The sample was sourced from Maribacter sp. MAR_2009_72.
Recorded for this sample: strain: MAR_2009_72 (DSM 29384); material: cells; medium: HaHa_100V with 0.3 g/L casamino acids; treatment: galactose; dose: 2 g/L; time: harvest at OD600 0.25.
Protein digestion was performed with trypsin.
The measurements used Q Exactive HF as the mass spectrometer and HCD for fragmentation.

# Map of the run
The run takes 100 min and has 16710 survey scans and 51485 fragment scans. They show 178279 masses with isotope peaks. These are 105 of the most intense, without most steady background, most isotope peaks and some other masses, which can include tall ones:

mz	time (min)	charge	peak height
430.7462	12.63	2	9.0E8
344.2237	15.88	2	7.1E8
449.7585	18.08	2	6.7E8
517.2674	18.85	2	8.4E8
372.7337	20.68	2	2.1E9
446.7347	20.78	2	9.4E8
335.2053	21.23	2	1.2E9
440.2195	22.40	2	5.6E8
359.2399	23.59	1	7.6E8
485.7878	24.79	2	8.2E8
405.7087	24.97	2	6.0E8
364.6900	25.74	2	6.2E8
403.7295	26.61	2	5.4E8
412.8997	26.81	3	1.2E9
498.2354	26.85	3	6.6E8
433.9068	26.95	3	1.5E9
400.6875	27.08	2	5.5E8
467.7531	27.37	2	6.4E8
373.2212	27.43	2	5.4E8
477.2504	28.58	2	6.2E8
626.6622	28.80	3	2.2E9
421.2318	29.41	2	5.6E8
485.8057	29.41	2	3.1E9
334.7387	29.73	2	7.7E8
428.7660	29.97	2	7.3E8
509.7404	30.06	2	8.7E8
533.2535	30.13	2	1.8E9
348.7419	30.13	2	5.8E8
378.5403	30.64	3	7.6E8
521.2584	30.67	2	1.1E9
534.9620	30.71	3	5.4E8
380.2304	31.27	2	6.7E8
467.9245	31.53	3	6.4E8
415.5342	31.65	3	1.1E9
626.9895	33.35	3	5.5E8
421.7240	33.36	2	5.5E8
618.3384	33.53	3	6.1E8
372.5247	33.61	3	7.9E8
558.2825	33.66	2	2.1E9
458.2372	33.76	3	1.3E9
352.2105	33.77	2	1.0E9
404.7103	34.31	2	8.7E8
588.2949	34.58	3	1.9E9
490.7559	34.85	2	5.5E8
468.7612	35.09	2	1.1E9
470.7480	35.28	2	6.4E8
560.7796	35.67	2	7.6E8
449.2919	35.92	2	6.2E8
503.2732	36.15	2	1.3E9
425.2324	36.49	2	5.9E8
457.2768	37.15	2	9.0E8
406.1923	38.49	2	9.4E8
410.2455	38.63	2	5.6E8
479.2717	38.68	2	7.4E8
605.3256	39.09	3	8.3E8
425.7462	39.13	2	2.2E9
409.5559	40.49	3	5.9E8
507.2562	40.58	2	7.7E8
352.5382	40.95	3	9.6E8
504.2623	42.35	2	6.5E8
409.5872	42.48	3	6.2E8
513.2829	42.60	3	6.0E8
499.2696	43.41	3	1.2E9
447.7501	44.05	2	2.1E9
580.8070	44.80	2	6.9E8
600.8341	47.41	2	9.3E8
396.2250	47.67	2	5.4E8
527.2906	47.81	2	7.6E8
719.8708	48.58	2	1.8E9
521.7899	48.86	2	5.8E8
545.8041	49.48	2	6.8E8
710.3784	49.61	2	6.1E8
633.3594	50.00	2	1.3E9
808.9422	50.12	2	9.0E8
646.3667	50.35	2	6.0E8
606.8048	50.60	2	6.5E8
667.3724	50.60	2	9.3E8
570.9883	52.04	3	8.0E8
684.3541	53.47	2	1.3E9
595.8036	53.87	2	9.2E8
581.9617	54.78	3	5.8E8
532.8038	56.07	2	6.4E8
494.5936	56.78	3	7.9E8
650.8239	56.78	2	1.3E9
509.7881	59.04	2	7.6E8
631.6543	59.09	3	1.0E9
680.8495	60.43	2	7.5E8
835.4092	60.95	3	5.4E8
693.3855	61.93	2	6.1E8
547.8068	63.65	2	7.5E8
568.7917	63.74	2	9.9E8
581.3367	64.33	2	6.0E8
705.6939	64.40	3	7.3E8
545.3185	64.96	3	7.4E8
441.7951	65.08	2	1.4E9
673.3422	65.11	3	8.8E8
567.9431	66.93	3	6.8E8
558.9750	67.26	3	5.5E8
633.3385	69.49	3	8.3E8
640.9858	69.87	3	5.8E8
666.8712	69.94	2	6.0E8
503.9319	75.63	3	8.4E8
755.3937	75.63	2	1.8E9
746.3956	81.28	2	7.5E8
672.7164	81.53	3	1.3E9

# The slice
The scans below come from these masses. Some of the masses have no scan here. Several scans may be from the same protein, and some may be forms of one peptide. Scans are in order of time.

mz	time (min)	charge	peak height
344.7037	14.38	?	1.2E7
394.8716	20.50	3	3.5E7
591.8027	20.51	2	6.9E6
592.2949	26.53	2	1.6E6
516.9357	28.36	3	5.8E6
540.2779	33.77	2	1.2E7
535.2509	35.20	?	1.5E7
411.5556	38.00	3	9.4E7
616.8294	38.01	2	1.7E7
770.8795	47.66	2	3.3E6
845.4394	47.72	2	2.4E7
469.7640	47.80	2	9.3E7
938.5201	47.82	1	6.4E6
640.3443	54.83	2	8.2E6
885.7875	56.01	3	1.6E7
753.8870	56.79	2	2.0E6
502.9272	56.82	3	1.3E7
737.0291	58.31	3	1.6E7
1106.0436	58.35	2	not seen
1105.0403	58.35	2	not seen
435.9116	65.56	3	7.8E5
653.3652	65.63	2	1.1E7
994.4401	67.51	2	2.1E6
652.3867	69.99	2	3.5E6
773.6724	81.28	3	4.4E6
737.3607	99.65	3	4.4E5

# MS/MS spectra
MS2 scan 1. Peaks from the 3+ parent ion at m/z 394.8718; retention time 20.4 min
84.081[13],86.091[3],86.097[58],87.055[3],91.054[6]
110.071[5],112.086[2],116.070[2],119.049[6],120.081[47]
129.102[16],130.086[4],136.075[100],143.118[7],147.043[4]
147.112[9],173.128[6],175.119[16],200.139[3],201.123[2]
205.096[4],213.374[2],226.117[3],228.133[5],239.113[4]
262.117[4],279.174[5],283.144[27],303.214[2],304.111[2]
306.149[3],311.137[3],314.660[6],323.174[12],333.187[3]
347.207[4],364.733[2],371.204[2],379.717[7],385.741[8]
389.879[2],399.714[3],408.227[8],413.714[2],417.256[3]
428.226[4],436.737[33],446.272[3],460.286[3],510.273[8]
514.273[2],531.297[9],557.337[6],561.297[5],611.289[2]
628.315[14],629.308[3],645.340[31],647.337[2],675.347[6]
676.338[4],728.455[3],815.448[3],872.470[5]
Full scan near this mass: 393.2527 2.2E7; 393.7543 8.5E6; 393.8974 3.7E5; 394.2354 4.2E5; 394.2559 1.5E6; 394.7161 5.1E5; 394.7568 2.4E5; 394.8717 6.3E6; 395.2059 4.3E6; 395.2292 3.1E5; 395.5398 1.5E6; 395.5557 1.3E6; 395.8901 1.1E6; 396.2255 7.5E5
Ranked matches:
- YFGGINNNKR: high, 99%
Peak identities:
84.081 imm(K-NH3)
86.097 imm(L/I)
87.055 imm(N)
112.086 imm(R-NH3)
120.081 imm(F)
136.075 imm(Y)
175.119 y1
200.139 internal IN-CO
205.096 internal FG
228.133 internal IN
262.117 internal FGG
283.144 a2
303.214 y2
311.137 b2
314.660 y5-NH3²⁺
323.174 y5²⁺
371.204 y6-NH3²⁺
379.717 y6²⁺
399.714 y7-NH3²⁺
408.227 y7²⁺
417.256 y3
428.226 y8-NH3²⁺
436.737 y8²⁺
510.273 y9²⁺
514.273 y4-NH3
531.297 y4
628.315 y5-NH3
645.340 y5
815.448 y7
872.470 y8

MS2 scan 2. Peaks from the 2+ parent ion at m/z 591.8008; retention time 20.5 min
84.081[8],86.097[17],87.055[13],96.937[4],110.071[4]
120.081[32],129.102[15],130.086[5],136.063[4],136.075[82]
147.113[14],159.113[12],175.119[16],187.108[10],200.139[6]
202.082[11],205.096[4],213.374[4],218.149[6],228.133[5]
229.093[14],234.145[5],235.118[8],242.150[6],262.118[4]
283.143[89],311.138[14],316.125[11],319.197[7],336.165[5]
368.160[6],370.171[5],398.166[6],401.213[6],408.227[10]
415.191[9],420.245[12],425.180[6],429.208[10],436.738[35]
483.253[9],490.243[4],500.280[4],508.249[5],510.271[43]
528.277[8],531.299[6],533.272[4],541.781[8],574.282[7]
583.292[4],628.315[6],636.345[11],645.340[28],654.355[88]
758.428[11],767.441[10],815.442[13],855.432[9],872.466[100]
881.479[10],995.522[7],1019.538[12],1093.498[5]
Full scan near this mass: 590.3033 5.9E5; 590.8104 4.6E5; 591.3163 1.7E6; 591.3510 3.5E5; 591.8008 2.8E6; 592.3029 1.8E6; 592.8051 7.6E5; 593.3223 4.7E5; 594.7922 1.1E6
Same neutral mass as scan 1, at another charge and at about the same time. Shared peaks include that scan's y1, y4, y5, y7, y7²⁺, y8, y8²⁺ and y9²⁺.
Ranked matches:
- YFGGINNNKR: fairly high, 90%
Peak identities:
84.081 imm(K-NH3)
86.097 imm(L/I)
87.055 imm(N)
120.081 imm(F)
136.075 imm(Y)
175.119 y1
200.139 internal IN-CO
205.096 internal FG
228.133 internal IN
229.093 internal NN
262.118 internal FGG
283.143 a2
311.138 b2
368.160 b3
408.227 y7²⁺
425.180 b4
436.738 y8²⁺
510.271 y9²⁺
531.299 y4
583.292 precursor-NH3²⁺
628.315 y5-NH3
645.340 y5
758.428 y6
815.442 y7
872.466 y8
1019.538 y9

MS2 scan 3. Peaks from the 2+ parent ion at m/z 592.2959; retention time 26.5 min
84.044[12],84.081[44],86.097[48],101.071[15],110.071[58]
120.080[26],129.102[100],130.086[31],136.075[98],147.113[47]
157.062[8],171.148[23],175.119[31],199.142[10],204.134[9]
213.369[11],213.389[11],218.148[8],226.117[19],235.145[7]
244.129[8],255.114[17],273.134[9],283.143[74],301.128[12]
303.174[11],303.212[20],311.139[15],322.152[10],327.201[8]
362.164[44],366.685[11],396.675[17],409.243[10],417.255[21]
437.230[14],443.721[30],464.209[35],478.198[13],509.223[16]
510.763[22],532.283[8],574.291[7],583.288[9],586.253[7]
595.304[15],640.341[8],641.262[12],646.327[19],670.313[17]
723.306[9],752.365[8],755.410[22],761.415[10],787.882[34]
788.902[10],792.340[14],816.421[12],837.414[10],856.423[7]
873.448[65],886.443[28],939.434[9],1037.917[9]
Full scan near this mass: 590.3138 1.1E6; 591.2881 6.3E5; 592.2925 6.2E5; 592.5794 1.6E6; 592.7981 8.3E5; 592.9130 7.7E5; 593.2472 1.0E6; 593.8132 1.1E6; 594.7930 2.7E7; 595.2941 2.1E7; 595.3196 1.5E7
Relative to scan 1, this peptide measures about 0.98 Da heavier. Recurring here: that scan's b2, y1, y2 and y3. Moved by the same mass, divided by the ion's charge: that scan's y4 to 532.283, y5 to 646.327, y7 to 816.421, y8 to 873.448, y8²⁺ to 437.230.
Ranked matches:
- YFGGINN[Deamidated]NKR: fairly high, 95%
Peak identities:
84.081 imm(K-NH3)
86.097 imm(L/I)
120.080 imm(F)
136.075 imm(Y)
175.119 y1
283.143 a2
303.212 y2
311.139 b2
417.255 y3
437.230 y8²⁺
510.763 y9²⁺
532.283 y4
583.288 precursor-H2O²⁺
646.327 y5
816.421 y7
856.423 y8-NH3
873.448 y8

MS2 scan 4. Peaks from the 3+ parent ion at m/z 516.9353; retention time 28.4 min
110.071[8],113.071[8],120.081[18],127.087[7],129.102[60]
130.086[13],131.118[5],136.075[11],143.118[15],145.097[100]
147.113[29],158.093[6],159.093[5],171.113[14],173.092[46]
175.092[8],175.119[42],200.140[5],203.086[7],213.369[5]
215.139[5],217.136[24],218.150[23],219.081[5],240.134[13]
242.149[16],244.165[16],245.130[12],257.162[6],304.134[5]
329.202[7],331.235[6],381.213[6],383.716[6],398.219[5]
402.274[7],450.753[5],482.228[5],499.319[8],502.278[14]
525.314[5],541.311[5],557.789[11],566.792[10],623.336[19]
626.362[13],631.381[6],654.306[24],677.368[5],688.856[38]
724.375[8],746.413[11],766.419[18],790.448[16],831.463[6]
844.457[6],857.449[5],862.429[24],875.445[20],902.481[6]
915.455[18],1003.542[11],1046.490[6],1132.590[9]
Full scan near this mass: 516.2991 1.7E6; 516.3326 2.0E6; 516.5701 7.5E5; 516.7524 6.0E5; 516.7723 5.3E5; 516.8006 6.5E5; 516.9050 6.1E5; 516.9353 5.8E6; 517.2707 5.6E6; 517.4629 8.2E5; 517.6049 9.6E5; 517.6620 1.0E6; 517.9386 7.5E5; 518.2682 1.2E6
Ranked matches:
- TAMLEKEDTQAIAK: high, 99%
Peak identities:
129.102 y1-H2O
130.086 y1-NH3
145.097 a2
147.113 y1
173.092 b2
200.140 y2-H2O
203.086 internal AM
217.136 internal ML-CO
218.150 y2
245.130 internal ML
304.134 b3
331.235 y3
402.274 y4
502.278 y9²⁺
557.789 y10-H2O²⁺
566.792 y10²⁺
623.336 y11²⁺
631.381 y6
688.856 y12²⁺
724.375 y13²⁺
746.413 y7
857.449 y8-H2O
875.445 y8
1003.542 y9
1132.590 y10

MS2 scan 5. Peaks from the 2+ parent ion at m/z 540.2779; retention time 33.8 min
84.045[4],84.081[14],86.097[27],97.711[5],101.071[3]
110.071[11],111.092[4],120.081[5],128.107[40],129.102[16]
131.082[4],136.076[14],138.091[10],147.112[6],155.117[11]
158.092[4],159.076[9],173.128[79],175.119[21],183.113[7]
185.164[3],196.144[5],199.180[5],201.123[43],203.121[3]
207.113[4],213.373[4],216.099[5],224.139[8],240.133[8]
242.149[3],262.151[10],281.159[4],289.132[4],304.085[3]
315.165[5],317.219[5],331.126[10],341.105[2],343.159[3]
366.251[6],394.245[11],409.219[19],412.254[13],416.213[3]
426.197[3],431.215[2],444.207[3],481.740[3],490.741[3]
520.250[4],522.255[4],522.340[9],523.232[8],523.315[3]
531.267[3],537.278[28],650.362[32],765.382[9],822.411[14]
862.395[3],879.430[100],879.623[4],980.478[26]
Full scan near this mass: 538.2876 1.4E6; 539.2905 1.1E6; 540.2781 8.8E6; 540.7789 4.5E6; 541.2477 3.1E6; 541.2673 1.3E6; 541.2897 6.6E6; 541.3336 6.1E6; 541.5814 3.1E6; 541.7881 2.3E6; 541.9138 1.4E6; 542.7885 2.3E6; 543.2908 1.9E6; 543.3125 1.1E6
Ranked matches:
- VTGGDIQFSR: high, 99%
Peak identities:
84.045 imm(Q-NH3)
86.097 imm(L/I)
101.071 imm(Q)
120.081 imm(F)
131.082 internal TG-CO
158.092 y1-NH3
159.076 internal TG
173.128 a2
175.119 y1
183.113 b2-H2O
201.123 b2
216.099 internal TGG
240.133 b3-H2O
242.149 internal IQ
262.151 y2
315.165 b4
331.126 internal TGGD
343.159 internal GGDI
409.219 y3
431.215 y8-H2O²⁺
481.740 y9-H2O²⁺
490.741 y9²⁺
520.250 y4-NH3
531.267 precursor-H2O²⁺
537.278 y4
650.362 y5
765.382 y6
822.411 y7
879.430 y8
980.478 y9

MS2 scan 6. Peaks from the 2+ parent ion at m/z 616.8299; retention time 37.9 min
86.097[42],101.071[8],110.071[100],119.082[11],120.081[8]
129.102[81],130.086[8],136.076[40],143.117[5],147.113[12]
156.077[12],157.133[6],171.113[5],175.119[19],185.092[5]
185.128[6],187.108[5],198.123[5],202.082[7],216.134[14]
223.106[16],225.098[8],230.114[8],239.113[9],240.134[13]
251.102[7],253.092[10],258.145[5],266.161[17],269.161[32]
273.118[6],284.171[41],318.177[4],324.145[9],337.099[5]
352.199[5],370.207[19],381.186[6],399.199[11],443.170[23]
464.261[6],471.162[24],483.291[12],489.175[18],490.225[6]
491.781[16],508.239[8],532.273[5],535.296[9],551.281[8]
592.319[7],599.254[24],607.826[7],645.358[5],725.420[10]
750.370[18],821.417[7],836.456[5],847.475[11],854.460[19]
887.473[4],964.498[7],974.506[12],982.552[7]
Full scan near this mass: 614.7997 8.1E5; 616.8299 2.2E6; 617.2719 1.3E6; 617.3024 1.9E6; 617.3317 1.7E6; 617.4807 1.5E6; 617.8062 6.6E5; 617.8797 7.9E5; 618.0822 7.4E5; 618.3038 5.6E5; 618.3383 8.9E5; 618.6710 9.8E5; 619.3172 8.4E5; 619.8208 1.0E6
Ranked matches:
- YSKEEIITHI: high, 99%
Peak identities:
86.097 imm(L/I)
110.071 imm(H)
136.076 imm(Y)
198.123 internal SK-H2O
216.134 internal SK
223.106 a2
239.113 internal TH
240.134 internal KE-H2O
251.102 b2
258.145 internal KE
269.161 y2
352.199 y3-H2O
370.207 y3
483.291 y4
490.225 b4-H2O
491.781 y8²⁺
508.239 b4
535.296 y9²⁺
551.281 b9²⁺
607.826 precursor-H2O²⁺
725.420 y6
750.370 b6
836.456 y7-H2O
854.460 y7
964.498 b8
982.552 y8

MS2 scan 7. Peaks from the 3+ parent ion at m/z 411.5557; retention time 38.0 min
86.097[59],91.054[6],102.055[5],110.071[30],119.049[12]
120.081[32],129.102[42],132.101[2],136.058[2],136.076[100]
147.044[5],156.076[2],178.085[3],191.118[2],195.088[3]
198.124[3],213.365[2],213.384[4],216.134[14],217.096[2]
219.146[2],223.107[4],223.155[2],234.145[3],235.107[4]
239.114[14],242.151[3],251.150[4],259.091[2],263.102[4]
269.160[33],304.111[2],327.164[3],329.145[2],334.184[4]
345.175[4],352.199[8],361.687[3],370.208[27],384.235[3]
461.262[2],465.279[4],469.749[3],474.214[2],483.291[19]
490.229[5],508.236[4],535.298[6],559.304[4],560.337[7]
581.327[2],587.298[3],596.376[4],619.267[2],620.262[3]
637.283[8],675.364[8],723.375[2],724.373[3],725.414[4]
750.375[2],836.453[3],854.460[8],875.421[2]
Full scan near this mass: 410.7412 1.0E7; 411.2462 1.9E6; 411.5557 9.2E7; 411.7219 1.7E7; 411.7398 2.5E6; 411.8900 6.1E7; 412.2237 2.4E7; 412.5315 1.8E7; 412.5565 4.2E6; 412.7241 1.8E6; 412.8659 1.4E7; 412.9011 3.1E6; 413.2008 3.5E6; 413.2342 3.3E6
Same neutral mass as scan 6, at another charge and at about the same time. Recurring here: scan 6's b4, b6, y2, y3, y4, y6, y7 and y9²⁺.
Ranked matches:
- YSKEEIITHI: high, 99%
Peak identities:
86.097 imm(L/I)
102.055 imm(E)
110.071 imm(H)
132.101 y1
136.076 imm(Y)
198.124 internal SK-H2O
216.134 internal SK
223.107 a2
239.114 internal TH
242.151 y4²⁺
251.150 y2-H2O
259.091 internal EE
269.160 y2
327.164 internal SKE-H2O
345.175 internal SKE
352.199 y3-H2O
370.208 y3
465.279 y4-H2O
483.291 y4
490.229 b4-H2O
508.236 b4
535.298 y9²⁺
596.376 y5
619.267 b5-H2O
620.262 b5-NH3
637.283 b5
725.414 y6
750.375 b6
836.453 y7-H2O
854.460 y7

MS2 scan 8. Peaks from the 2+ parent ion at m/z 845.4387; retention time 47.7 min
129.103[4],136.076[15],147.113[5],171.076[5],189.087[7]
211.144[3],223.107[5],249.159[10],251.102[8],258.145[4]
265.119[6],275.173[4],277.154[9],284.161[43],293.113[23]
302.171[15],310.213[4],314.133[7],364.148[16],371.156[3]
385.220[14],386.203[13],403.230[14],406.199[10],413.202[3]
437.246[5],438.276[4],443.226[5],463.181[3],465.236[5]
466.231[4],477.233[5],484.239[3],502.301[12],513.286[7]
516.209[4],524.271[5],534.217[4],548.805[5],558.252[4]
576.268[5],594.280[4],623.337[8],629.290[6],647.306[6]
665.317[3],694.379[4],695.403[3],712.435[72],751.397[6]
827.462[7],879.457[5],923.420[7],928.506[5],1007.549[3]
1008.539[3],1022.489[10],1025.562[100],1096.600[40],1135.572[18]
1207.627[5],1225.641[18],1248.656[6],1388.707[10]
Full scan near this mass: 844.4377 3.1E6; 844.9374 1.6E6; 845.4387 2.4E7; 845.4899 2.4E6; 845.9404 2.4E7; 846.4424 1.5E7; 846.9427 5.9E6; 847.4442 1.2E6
Ranked matches:
- STIYEAPTDPLVQQK: high, 99%
Peak identities:
129.103 y1-H2O
136.076 imm(Y)
147.113 y1
171.076 b2-H2O
189.087 b2
211.144 internal PL
249.159 internal IY-CO
258.145 y2-NH3
265.119 internal YE-CO
275.173 y2
277.154 internal IY
284.161 b3-H2O
293.113 internal YE
302.171 b3
310.213 internal PLV
314.133 internal PTD
364.148 internal YEA
385.220 y3-H2O
386.203 y3-NH3
403.230 y3
406.199 internal IYE
465.236 b4
477.233 internal IYEA
502.301 y4
513.286 y9²⁺
524.271 internal PTDPL
548.805 y10²⁺
576.268 b5-H2O
594.280 b5
623.337 internal PTDPLV
647.306 b6-H2O
665.317 b6
695.403 y6-NH3
712.435 y6
751.397 y13²⁺
827.462 y7
928.506 y8
1007.549 y9-H2O
1008.539 y9-NH3
1025.562 y9
1096.600 y10
1207.627 y11-H2O
1225.641 y11
1388.707 y12
Probable co-eluting peptide: LSNQILVQENDYVR/2 at m/z 845.94, with b4 443.226, y7 923.420, y8 1022.489, y9 1135.572, y10 1248.656

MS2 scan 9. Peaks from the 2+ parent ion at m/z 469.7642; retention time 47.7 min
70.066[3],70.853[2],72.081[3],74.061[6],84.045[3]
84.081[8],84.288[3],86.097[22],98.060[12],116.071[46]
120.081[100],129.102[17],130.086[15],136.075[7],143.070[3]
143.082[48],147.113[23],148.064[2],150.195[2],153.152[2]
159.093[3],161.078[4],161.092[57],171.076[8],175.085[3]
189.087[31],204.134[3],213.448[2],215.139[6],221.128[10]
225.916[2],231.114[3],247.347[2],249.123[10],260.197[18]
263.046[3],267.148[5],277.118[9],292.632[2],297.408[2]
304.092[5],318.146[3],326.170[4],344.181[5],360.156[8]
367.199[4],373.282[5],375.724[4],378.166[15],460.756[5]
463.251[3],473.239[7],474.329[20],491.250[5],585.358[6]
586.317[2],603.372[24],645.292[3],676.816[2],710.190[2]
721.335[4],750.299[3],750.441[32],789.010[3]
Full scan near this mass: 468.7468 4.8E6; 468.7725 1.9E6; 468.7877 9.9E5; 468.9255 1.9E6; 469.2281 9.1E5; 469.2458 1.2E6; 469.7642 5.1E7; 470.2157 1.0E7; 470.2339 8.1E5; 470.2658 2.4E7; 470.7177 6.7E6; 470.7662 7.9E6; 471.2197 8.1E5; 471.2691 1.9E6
Ranked matches:
- STFETLLK: high, 99%
Peak identities:
74.061 imm(T)
84.045 imm(E-H2O)
84.081 imm(K-NH3)
86.097 imm(L/I)
120.081 imm(F)
129.102 y1-H2O
130.086 y1-NH3
147.113 y1
161.092 a2
171.076 b2-H2O
189.087 b2
215.139 internal TL
221.128 internal TF-CO
231.114 internal TF-H2O
249.123 internal TF
260.197 y2
277.118 internal FE
318.146 b3-H2O
326.170 internal ETL-H2O
344.181 internal ETL
360.156 internal TFE-H2O
373.282 y3
375.724 y6²⁺
378.166 internal TFE
460.756 precursor-H2O²⁺
474.329 y4
491.250 internal FETL
585.358 y5-H2O
603.372 y5
750.441 y6

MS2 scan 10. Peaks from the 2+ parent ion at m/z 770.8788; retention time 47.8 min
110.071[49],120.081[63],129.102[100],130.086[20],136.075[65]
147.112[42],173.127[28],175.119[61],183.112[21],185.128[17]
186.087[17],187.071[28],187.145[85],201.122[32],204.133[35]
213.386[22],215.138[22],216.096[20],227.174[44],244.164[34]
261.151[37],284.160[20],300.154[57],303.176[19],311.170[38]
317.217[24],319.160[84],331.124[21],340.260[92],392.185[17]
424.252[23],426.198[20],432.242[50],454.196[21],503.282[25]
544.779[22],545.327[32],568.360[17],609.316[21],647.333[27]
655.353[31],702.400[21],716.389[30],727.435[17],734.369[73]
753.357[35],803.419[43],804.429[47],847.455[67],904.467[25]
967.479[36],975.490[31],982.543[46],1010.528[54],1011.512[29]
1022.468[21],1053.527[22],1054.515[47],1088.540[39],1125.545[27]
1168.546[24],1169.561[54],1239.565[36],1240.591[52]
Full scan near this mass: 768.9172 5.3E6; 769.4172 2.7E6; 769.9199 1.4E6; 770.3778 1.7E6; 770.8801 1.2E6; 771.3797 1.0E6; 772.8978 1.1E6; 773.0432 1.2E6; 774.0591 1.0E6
Ranked matches:
- ISTNDYLSGSLENK: high, 99%
Peak identities:
129.102 y1-H2O
130.086 y1-NH3
136.075 imm(Y)
147.112 y1
173.127 a2
183.112 b2-H2O
201.122 b2
261.151 y2
284.160 b3-H2O
331.124 internal TND
503.282 y4
647.333 y6
734.369 y7
847.455 y8
1010.528 y9
1125.545 y10
1239.565 y11

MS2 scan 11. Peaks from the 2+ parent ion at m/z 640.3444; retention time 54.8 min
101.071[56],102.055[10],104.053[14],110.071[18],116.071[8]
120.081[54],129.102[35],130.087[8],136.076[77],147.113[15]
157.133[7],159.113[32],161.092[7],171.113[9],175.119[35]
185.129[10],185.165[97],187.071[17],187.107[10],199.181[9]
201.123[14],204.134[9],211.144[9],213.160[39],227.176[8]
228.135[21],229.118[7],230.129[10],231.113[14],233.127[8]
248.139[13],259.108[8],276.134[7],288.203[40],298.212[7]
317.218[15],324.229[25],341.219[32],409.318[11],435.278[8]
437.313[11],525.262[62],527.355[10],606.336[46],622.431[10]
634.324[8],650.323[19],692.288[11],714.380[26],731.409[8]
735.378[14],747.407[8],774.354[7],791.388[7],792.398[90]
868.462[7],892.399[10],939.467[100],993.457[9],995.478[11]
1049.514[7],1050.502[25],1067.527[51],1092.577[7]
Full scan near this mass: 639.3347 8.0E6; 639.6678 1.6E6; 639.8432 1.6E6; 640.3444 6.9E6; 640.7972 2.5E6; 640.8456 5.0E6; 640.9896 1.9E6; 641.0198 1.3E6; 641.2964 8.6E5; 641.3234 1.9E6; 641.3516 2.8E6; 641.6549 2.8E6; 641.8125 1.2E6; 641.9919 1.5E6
Ranked matches:
- IVQFGEGNFLR: high, 99%
Peak identities:
101.071 imm(Q)
102.055 imm(E)
120.081 imm(F)
175.119 y1
185.165 a2
187.071 internal GE
213.160 b2
228.135 internal VQ
248.139 internal QF-CO
276.134 internal QF
288.203 y2
341.219 b3
525.262 y9-H2O²⁺
606.336 y5
735.378 y6
792.398 y7
939.467 y8
1049.514 y9-H2O
1050.502 y9-NH3
1067.527 y9

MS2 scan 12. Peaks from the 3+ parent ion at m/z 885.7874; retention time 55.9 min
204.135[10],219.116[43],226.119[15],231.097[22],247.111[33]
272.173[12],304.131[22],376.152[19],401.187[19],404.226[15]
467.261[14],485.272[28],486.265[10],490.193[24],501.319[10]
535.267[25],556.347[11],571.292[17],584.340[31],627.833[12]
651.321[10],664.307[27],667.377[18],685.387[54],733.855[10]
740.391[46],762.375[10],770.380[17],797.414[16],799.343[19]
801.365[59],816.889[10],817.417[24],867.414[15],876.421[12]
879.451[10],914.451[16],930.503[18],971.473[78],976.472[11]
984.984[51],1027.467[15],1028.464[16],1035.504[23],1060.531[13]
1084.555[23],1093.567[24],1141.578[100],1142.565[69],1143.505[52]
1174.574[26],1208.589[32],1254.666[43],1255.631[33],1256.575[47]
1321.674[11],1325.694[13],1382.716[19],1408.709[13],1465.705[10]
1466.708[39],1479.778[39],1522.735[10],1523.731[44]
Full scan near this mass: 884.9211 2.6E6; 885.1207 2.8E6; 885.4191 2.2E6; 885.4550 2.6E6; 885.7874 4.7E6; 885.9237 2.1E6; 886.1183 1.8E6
Ranked matches: unknown
Seems to contain ions of: M[Oxidation]VGPIIDEVSSEYEGK/2 at m/z 884.92, with y2 204.135, b2 247.111, b3 304.131, b4 401.187, y7 799.343, y13 1465.705, y14 1522.735

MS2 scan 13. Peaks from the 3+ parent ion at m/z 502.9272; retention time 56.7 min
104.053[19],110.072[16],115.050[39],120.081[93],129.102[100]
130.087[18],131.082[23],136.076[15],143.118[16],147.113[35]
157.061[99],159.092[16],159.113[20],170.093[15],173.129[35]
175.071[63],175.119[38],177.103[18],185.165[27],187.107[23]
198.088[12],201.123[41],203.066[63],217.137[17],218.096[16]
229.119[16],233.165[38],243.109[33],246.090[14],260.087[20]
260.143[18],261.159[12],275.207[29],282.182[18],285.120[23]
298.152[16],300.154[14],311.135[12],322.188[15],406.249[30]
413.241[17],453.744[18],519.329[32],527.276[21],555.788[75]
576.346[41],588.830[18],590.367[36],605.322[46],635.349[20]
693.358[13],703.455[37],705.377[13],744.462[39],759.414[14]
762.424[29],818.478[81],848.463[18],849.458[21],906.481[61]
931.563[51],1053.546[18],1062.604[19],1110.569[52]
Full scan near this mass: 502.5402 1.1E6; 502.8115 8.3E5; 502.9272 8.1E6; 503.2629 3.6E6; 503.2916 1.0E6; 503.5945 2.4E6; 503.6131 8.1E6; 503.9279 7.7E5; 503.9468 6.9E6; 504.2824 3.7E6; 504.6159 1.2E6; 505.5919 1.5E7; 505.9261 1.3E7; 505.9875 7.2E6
Ranked matches:
- SDGANMLDLALMKK: high, 99%
Peak identities:
104.053 imm(M)
129.102 y1-H2O
130.087 y1-NH3
147.113 y1
175.071 a2
203.066 b2
243.109 internal GAN
260.087 b3
275.207 y2
300.154 internal DLA
406.249 y3
413.241 internal LDLA
519.329 y4
588.830 y10²⁺
590.367 y5
703.455 y6
818.478 y7
931.563 y8
1062.604 y9
Probable co-eluting peptide: VSLVGFGSWSVSKR/3 at m/z 503.61, with y1 175.119, b2 187.107, y5 576.346, y6 762.424, y7 849.458, y8 906.481, y9 1053.546, y10 1110.569

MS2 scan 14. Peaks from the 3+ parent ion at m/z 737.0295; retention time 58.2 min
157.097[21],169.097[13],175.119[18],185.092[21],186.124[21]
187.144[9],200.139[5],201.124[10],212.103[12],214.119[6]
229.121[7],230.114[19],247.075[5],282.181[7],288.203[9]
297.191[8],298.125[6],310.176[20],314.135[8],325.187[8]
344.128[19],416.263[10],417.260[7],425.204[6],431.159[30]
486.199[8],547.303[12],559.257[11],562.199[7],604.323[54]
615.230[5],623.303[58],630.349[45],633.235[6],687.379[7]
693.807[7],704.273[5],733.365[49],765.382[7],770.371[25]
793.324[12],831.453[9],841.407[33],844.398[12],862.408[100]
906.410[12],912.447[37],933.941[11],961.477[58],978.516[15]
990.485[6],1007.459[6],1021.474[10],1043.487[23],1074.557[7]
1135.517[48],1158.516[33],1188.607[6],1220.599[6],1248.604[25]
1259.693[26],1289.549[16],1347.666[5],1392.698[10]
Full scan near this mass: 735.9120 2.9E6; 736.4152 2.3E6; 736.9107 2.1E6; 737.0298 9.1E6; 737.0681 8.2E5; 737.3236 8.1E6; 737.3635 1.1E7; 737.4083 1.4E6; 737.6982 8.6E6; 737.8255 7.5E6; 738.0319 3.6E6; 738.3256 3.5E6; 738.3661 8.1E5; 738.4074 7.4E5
Ranked matches:
- GATLSYSHGFNIVEEGMQIR: high, 99%
Peak identities:
175.119 y1
201.124 internal LS
212.103 b3-H2O
230.114 b3
288.203 y2
325.187 b4-H2O
416.263 y3
547.303 y4
559.257 b11-H2O²⁺
604.323 y5
733.365 y6
765.382 y13²⁺
844.398 y7-H2O
862.408 y7
933.941 y16²⁺
961.477 y8
990.485 y17²⁺
1021.474 b10
1074.557 y9
1135.517 b11
1188.607 y10
1220.599 a12
1248.604 b12
1347.666 b13
1392.698 y12
Probable co-eluting peptide: SPMDMAAFPTDYK/2 at m/z 737.32, with b2 185.092, y2 310.176, y3 425.204, b4 431.159, b5 562.199, y5 623.303, b6 633.235, b7 704.273, y6 770.371, y7 841.407, y8 912.447, y9 1043.487, y10 1158.516, y11 1289.549

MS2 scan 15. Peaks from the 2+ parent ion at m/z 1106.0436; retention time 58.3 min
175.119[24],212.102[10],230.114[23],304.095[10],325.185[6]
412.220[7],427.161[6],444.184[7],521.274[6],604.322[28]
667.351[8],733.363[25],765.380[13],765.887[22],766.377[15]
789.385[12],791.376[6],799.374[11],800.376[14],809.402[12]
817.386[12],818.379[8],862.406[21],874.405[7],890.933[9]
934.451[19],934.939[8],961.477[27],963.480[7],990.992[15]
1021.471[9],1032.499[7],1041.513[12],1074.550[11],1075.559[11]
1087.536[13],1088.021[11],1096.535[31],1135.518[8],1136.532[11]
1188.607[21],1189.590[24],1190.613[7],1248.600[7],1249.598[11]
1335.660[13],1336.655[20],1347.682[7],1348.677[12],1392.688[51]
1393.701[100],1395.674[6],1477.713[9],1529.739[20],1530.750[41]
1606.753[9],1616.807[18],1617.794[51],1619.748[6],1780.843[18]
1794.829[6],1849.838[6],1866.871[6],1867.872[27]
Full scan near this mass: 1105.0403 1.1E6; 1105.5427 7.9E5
Ranked matches:
- GATLSYSHGFNIVEEGMQIR picked at isotope +2: high, 99%
Peak identities:
175.119 y1
212.102 b3-H2O
230.114 b3
325.185 b4-H2O
412.220 b5-H2O
604.322 y5
733.363 y6
765.380 y13²⁺
765.887 y13²⁺ M+1
789.385 a8
799.374 b8-H2O
800.376 y14-NH3²⁺
817.386 b8
862.406 y7
874.405 b9
961.477 y8
1021.471 b10
1032.499 y18-NH3²⁺
1074.550 y9
1075.559 y9 M+1
1096.535 precursor-NH3²⁺
1135.518 b11
1188.607 y10
1248.600 b12
1249.598 b12 M+1
1335.660 y11
1336.655 y11 M+1
1347.682 b13
1348.677 b13 M+1
1392.688 y12
1393.701 y12 M+1
1529.739 y13
1530.750 y13 M+1
1616.807 y14
1849.838 y16-NH3
1866.871 y16
1867.872 y16 M+1

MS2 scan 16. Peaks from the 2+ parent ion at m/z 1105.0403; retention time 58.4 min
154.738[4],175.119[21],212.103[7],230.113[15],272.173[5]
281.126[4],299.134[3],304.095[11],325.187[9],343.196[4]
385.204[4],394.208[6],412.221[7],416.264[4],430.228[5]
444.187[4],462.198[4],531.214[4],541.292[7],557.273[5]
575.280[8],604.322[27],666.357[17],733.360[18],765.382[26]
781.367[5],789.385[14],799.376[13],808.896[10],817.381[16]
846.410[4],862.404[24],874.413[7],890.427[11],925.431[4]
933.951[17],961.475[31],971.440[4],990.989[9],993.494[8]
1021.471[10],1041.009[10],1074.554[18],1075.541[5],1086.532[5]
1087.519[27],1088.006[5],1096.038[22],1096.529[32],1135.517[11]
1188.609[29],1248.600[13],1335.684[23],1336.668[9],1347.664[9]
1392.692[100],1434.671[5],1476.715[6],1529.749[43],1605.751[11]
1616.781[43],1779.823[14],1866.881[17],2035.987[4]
Same neutral mass as scan 14, in a different charge state and at about the same time. The peaks in common include that scan's y6, y7, y8, y9, y10, y12, y13²⁺ and y16²⁺.
Ranked matches:
- GATLSYSHGFNIVEEGMQIR: high, 99%
Peak identities:
175.119 y1
212.103 b3-H2O
230.113 b3
325.187 b4-H2O
343.196 b4
412.221 b5-H2O
416.264 y3
430.228 b5
575.280 b6-H2O
604.322 y5
733.360 y6
765.382 y13²⁺
789.385 a8
799.376 b8-H2O
808.896 y14²⁺
817.381 b8
846.410 a9
862.404 y7
874.413 b9
890.427 y15²⁺
925.431 y16-NH3²⁺
933.951 y16²⁺
961.475 y8
1021.471 b10
1041.009 y18²⁺
1074.554 y9
1096.038 precursor-H2O²⁺
1096.529 precursor-NH3²⁺
1135.517 b11
1188.609 y10
1248.600 b12
1335.684 y11
1347.664 b13
1392.692 y12
1476.715 b14
1529.749 y13
1605.751 b15
1616.781 y14
1779.823 y15
1866.881 y16

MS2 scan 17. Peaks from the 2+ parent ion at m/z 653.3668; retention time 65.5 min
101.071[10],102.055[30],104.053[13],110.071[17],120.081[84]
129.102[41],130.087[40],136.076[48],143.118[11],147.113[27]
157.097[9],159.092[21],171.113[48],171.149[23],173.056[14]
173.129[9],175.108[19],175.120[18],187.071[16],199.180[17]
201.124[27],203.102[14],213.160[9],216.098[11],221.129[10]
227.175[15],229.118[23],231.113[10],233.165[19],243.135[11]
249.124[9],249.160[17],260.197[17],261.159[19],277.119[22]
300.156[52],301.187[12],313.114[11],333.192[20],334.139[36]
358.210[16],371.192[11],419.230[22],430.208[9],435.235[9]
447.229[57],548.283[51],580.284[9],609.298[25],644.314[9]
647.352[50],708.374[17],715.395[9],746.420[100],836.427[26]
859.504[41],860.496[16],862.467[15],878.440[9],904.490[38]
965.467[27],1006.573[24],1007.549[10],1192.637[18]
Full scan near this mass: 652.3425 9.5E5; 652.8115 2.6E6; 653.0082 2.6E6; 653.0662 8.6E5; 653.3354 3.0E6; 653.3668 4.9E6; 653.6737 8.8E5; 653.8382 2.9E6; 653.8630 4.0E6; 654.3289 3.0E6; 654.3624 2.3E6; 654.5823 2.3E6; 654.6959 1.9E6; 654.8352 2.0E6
Ranked matches:
- IGEFIVVTNWK: high, 99%
Peak identities:
102.055 imm(E)
120.081 imm(F)
129.102 y1-H2O
130.087 y1-NH3
143.118 a2
147.113 y1
159.092 imm(W)
171.113 b2
173.129 internal VT-CO
187.071 internal GE
201.124 internal VT
213.160 internal IV
216.098 internal TN
233.165 internal FI-CO
249.124 internal EF-CO
261.159 internal FI
277.119 internal EF
300.156 b3
333.192 y2
334.139 internal GEF
419.230 a4
430.208 y3-NH3
447.229 b4
548.283 y4
647.352 y5
746.420 y6
1006.573 y8
1192.637 y10

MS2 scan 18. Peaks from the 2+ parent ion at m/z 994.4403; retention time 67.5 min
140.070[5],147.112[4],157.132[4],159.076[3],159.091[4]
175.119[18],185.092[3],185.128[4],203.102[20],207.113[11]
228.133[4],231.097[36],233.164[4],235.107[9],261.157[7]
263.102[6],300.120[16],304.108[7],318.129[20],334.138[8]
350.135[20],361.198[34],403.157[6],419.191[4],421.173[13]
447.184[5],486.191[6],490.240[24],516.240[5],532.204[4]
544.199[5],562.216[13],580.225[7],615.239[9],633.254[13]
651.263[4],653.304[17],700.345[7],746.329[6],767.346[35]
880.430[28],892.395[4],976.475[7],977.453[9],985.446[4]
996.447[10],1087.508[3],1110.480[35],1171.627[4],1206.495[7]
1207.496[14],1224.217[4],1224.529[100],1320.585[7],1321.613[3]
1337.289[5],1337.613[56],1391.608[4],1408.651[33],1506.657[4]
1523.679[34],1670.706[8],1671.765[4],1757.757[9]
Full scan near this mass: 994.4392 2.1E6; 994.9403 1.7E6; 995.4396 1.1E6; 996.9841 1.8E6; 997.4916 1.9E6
Ranked matches: unknown

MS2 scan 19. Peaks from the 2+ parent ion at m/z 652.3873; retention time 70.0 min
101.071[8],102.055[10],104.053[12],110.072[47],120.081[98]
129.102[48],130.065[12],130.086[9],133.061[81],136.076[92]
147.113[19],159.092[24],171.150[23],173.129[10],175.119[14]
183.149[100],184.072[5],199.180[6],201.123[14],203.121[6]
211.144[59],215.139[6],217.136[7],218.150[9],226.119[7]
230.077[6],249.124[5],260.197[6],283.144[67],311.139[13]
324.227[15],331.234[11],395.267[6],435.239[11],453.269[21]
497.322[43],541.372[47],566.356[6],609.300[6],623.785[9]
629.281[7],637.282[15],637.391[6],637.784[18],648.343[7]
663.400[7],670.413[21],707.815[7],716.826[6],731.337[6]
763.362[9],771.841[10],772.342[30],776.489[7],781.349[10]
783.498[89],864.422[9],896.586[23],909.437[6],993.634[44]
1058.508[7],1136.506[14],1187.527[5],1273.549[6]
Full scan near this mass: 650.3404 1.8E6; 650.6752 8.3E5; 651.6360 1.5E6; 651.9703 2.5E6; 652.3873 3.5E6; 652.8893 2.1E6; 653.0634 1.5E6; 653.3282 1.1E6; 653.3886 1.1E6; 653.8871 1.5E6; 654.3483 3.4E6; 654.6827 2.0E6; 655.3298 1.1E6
Ranked matches:
- YFPIIEPILAK: high, 99%
Peak identities:
102.055 imm(E)
120.081 imm(F)
129.102 y1-H2O
130.086 y1-NH3
136.076 imm(Y)
147.113 y1
183.149 internal PI-CO
201.123 y2-NH3
211.144 internal PI
218.150 y2
283.144 a2
311.139 b2
324.227 internal PII
331.234 y3
395.267 internal PILA
453.269 internal PIIE
497.322 y9²⁺
541.372 y5
670.413 y6
783.498 y7
896.586 y8
993.634 y9

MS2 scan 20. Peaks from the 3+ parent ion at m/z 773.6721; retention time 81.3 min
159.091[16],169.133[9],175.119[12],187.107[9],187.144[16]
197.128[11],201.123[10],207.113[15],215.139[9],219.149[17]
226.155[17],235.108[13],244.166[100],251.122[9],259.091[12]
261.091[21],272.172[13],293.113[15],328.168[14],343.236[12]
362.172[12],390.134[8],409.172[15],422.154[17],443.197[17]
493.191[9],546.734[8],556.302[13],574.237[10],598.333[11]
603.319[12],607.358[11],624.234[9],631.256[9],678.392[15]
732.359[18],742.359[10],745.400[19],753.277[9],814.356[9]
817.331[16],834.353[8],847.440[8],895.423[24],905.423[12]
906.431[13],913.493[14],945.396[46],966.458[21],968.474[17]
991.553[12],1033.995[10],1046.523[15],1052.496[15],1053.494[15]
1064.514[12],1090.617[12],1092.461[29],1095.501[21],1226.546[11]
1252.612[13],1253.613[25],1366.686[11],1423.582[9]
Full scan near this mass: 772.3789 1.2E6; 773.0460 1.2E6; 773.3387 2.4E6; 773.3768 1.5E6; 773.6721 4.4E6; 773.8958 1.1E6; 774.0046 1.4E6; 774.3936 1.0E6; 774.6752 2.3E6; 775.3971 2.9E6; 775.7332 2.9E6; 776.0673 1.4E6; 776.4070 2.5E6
Ranked matches:
- MPVMDGWQFMEAYEEMVPK picked at isotope +1: high, 98%
Peak identities:
159.091 imm(W)
226.155 y2-H2O
244.166 y2
328.168 b3
343.236 y3
390.134 internal EEM
422.154 internal YEE
443.197 internal PVMD
493.191 internal EAYE
574.237 b5
603.319 y5
631.256 b6
732.359 y6
817.331 b7
895.423 y7
945.396 b8
966.458 y8
1092.461 b9
1095.501 y9
1226.546 y10
1423.582 b12

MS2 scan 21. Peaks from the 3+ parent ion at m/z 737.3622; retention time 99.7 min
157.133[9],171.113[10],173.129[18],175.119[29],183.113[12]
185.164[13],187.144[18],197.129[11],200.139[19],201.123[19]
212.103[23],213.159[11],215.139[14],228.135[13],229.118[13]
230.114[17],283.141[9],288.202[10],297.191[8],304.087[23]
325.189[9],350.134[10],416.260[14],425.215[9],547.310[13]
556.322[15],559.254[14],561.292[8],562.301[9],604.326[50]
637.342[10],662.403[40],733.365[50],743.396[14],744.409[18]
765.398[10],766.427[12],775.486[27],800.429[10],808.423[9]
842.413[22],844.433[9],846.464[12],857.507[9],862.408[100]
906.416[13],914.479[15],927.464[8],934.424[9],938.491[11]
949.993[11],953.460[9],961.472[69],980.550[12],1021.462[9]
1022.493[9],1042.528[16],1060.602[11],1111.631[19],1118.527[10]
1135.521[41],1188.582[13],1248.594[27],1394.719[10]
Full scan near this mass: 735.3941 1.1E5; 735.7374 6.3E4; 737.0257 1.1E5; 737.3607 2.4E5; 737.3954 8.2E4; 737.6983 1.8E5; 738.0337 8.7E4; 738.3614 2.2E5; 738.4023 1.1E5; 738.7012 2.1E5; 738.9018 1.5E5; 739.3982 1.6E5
Ranked matches:
- GATLSYSHGFNIVEEGMQIR picked at isotope +1: high, 99%
Peak identities:
173.129 internal LS-CO
175.119 y1
183.113 internal LS-H2O
185.164 internal IV-CO
187.144 internal TL-CO
197.129 internal TL-H2O
200.139 internal NI-CO
201.123 internal LS
212.103 b3-H2O
213.159 internal IV
215.139 internal TL
228.135 internal NI
229.118 internal VE
230.114 b3
288.202 y2
325.189 b4-H2O
416.260 y3
547.310 y4
559.254 b11-H2O²⁺
604.326 y5
733.365 y6
862.408 y7
961.472 y8
1021.462 b10
1135.521 b11
1188.582 y10
1248.594 b12

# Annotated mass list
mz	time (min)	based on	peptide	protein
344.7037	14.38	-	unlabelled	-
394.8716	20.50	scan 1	YFGGINNNKR	-
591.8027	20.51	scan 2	YFGGINNNKR	-
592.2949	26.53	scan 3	YFGGINN[Deamidated]NKR	-
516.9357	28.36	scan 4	TAMLEKEDTQAIAK	-
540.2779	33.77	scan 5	VTGGDIQFSR	-
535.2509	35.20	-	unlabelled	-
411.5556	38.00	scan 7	YSKEEIITHI	-
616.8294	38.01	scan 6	YSKEEIITHI	-
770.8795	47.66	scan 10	ISTNDYLSGSLENK	-
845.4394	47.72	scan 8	STIYEAPTDPLVQQK	-
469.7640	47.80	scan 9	STFETLLK	-
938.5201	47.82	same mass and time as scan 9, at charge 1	STFETLLK	-
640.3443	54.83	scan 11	IVQFGEGNFLR	-
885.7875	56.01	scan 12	unlabelled	-
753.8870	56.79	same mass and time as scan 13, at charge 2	SDGANMLDLALMKK	-
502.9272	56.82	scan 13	SDGANMLDLALMKK	-
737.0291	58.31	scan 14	GATLSYSHGFNIVEEGMQIR	-
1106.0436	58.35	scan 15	GATLSYSHGFNIVEEGMQIR picked at isotope +2	-
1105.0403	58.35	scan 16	GATLSYSHGFNIVEEGMQIR	-
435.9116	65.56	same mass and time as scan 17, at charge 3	IGEFIVVTNWK	-
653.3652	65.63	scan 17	IGEFIVVTNWK	-
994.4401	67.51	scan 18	unlabelled	-
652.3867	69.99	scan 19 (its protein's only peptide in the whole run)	YFPIIEPILAK	Murein transglycosylase (A0A223V916) (rests on one peptide)
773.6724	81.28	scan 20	MPVMDGWQFMEAYEEMVPK picked at isotope +1	-
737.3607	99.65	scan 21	GATLSYSHGFNIVEEGMQIR picked at isotope +1	-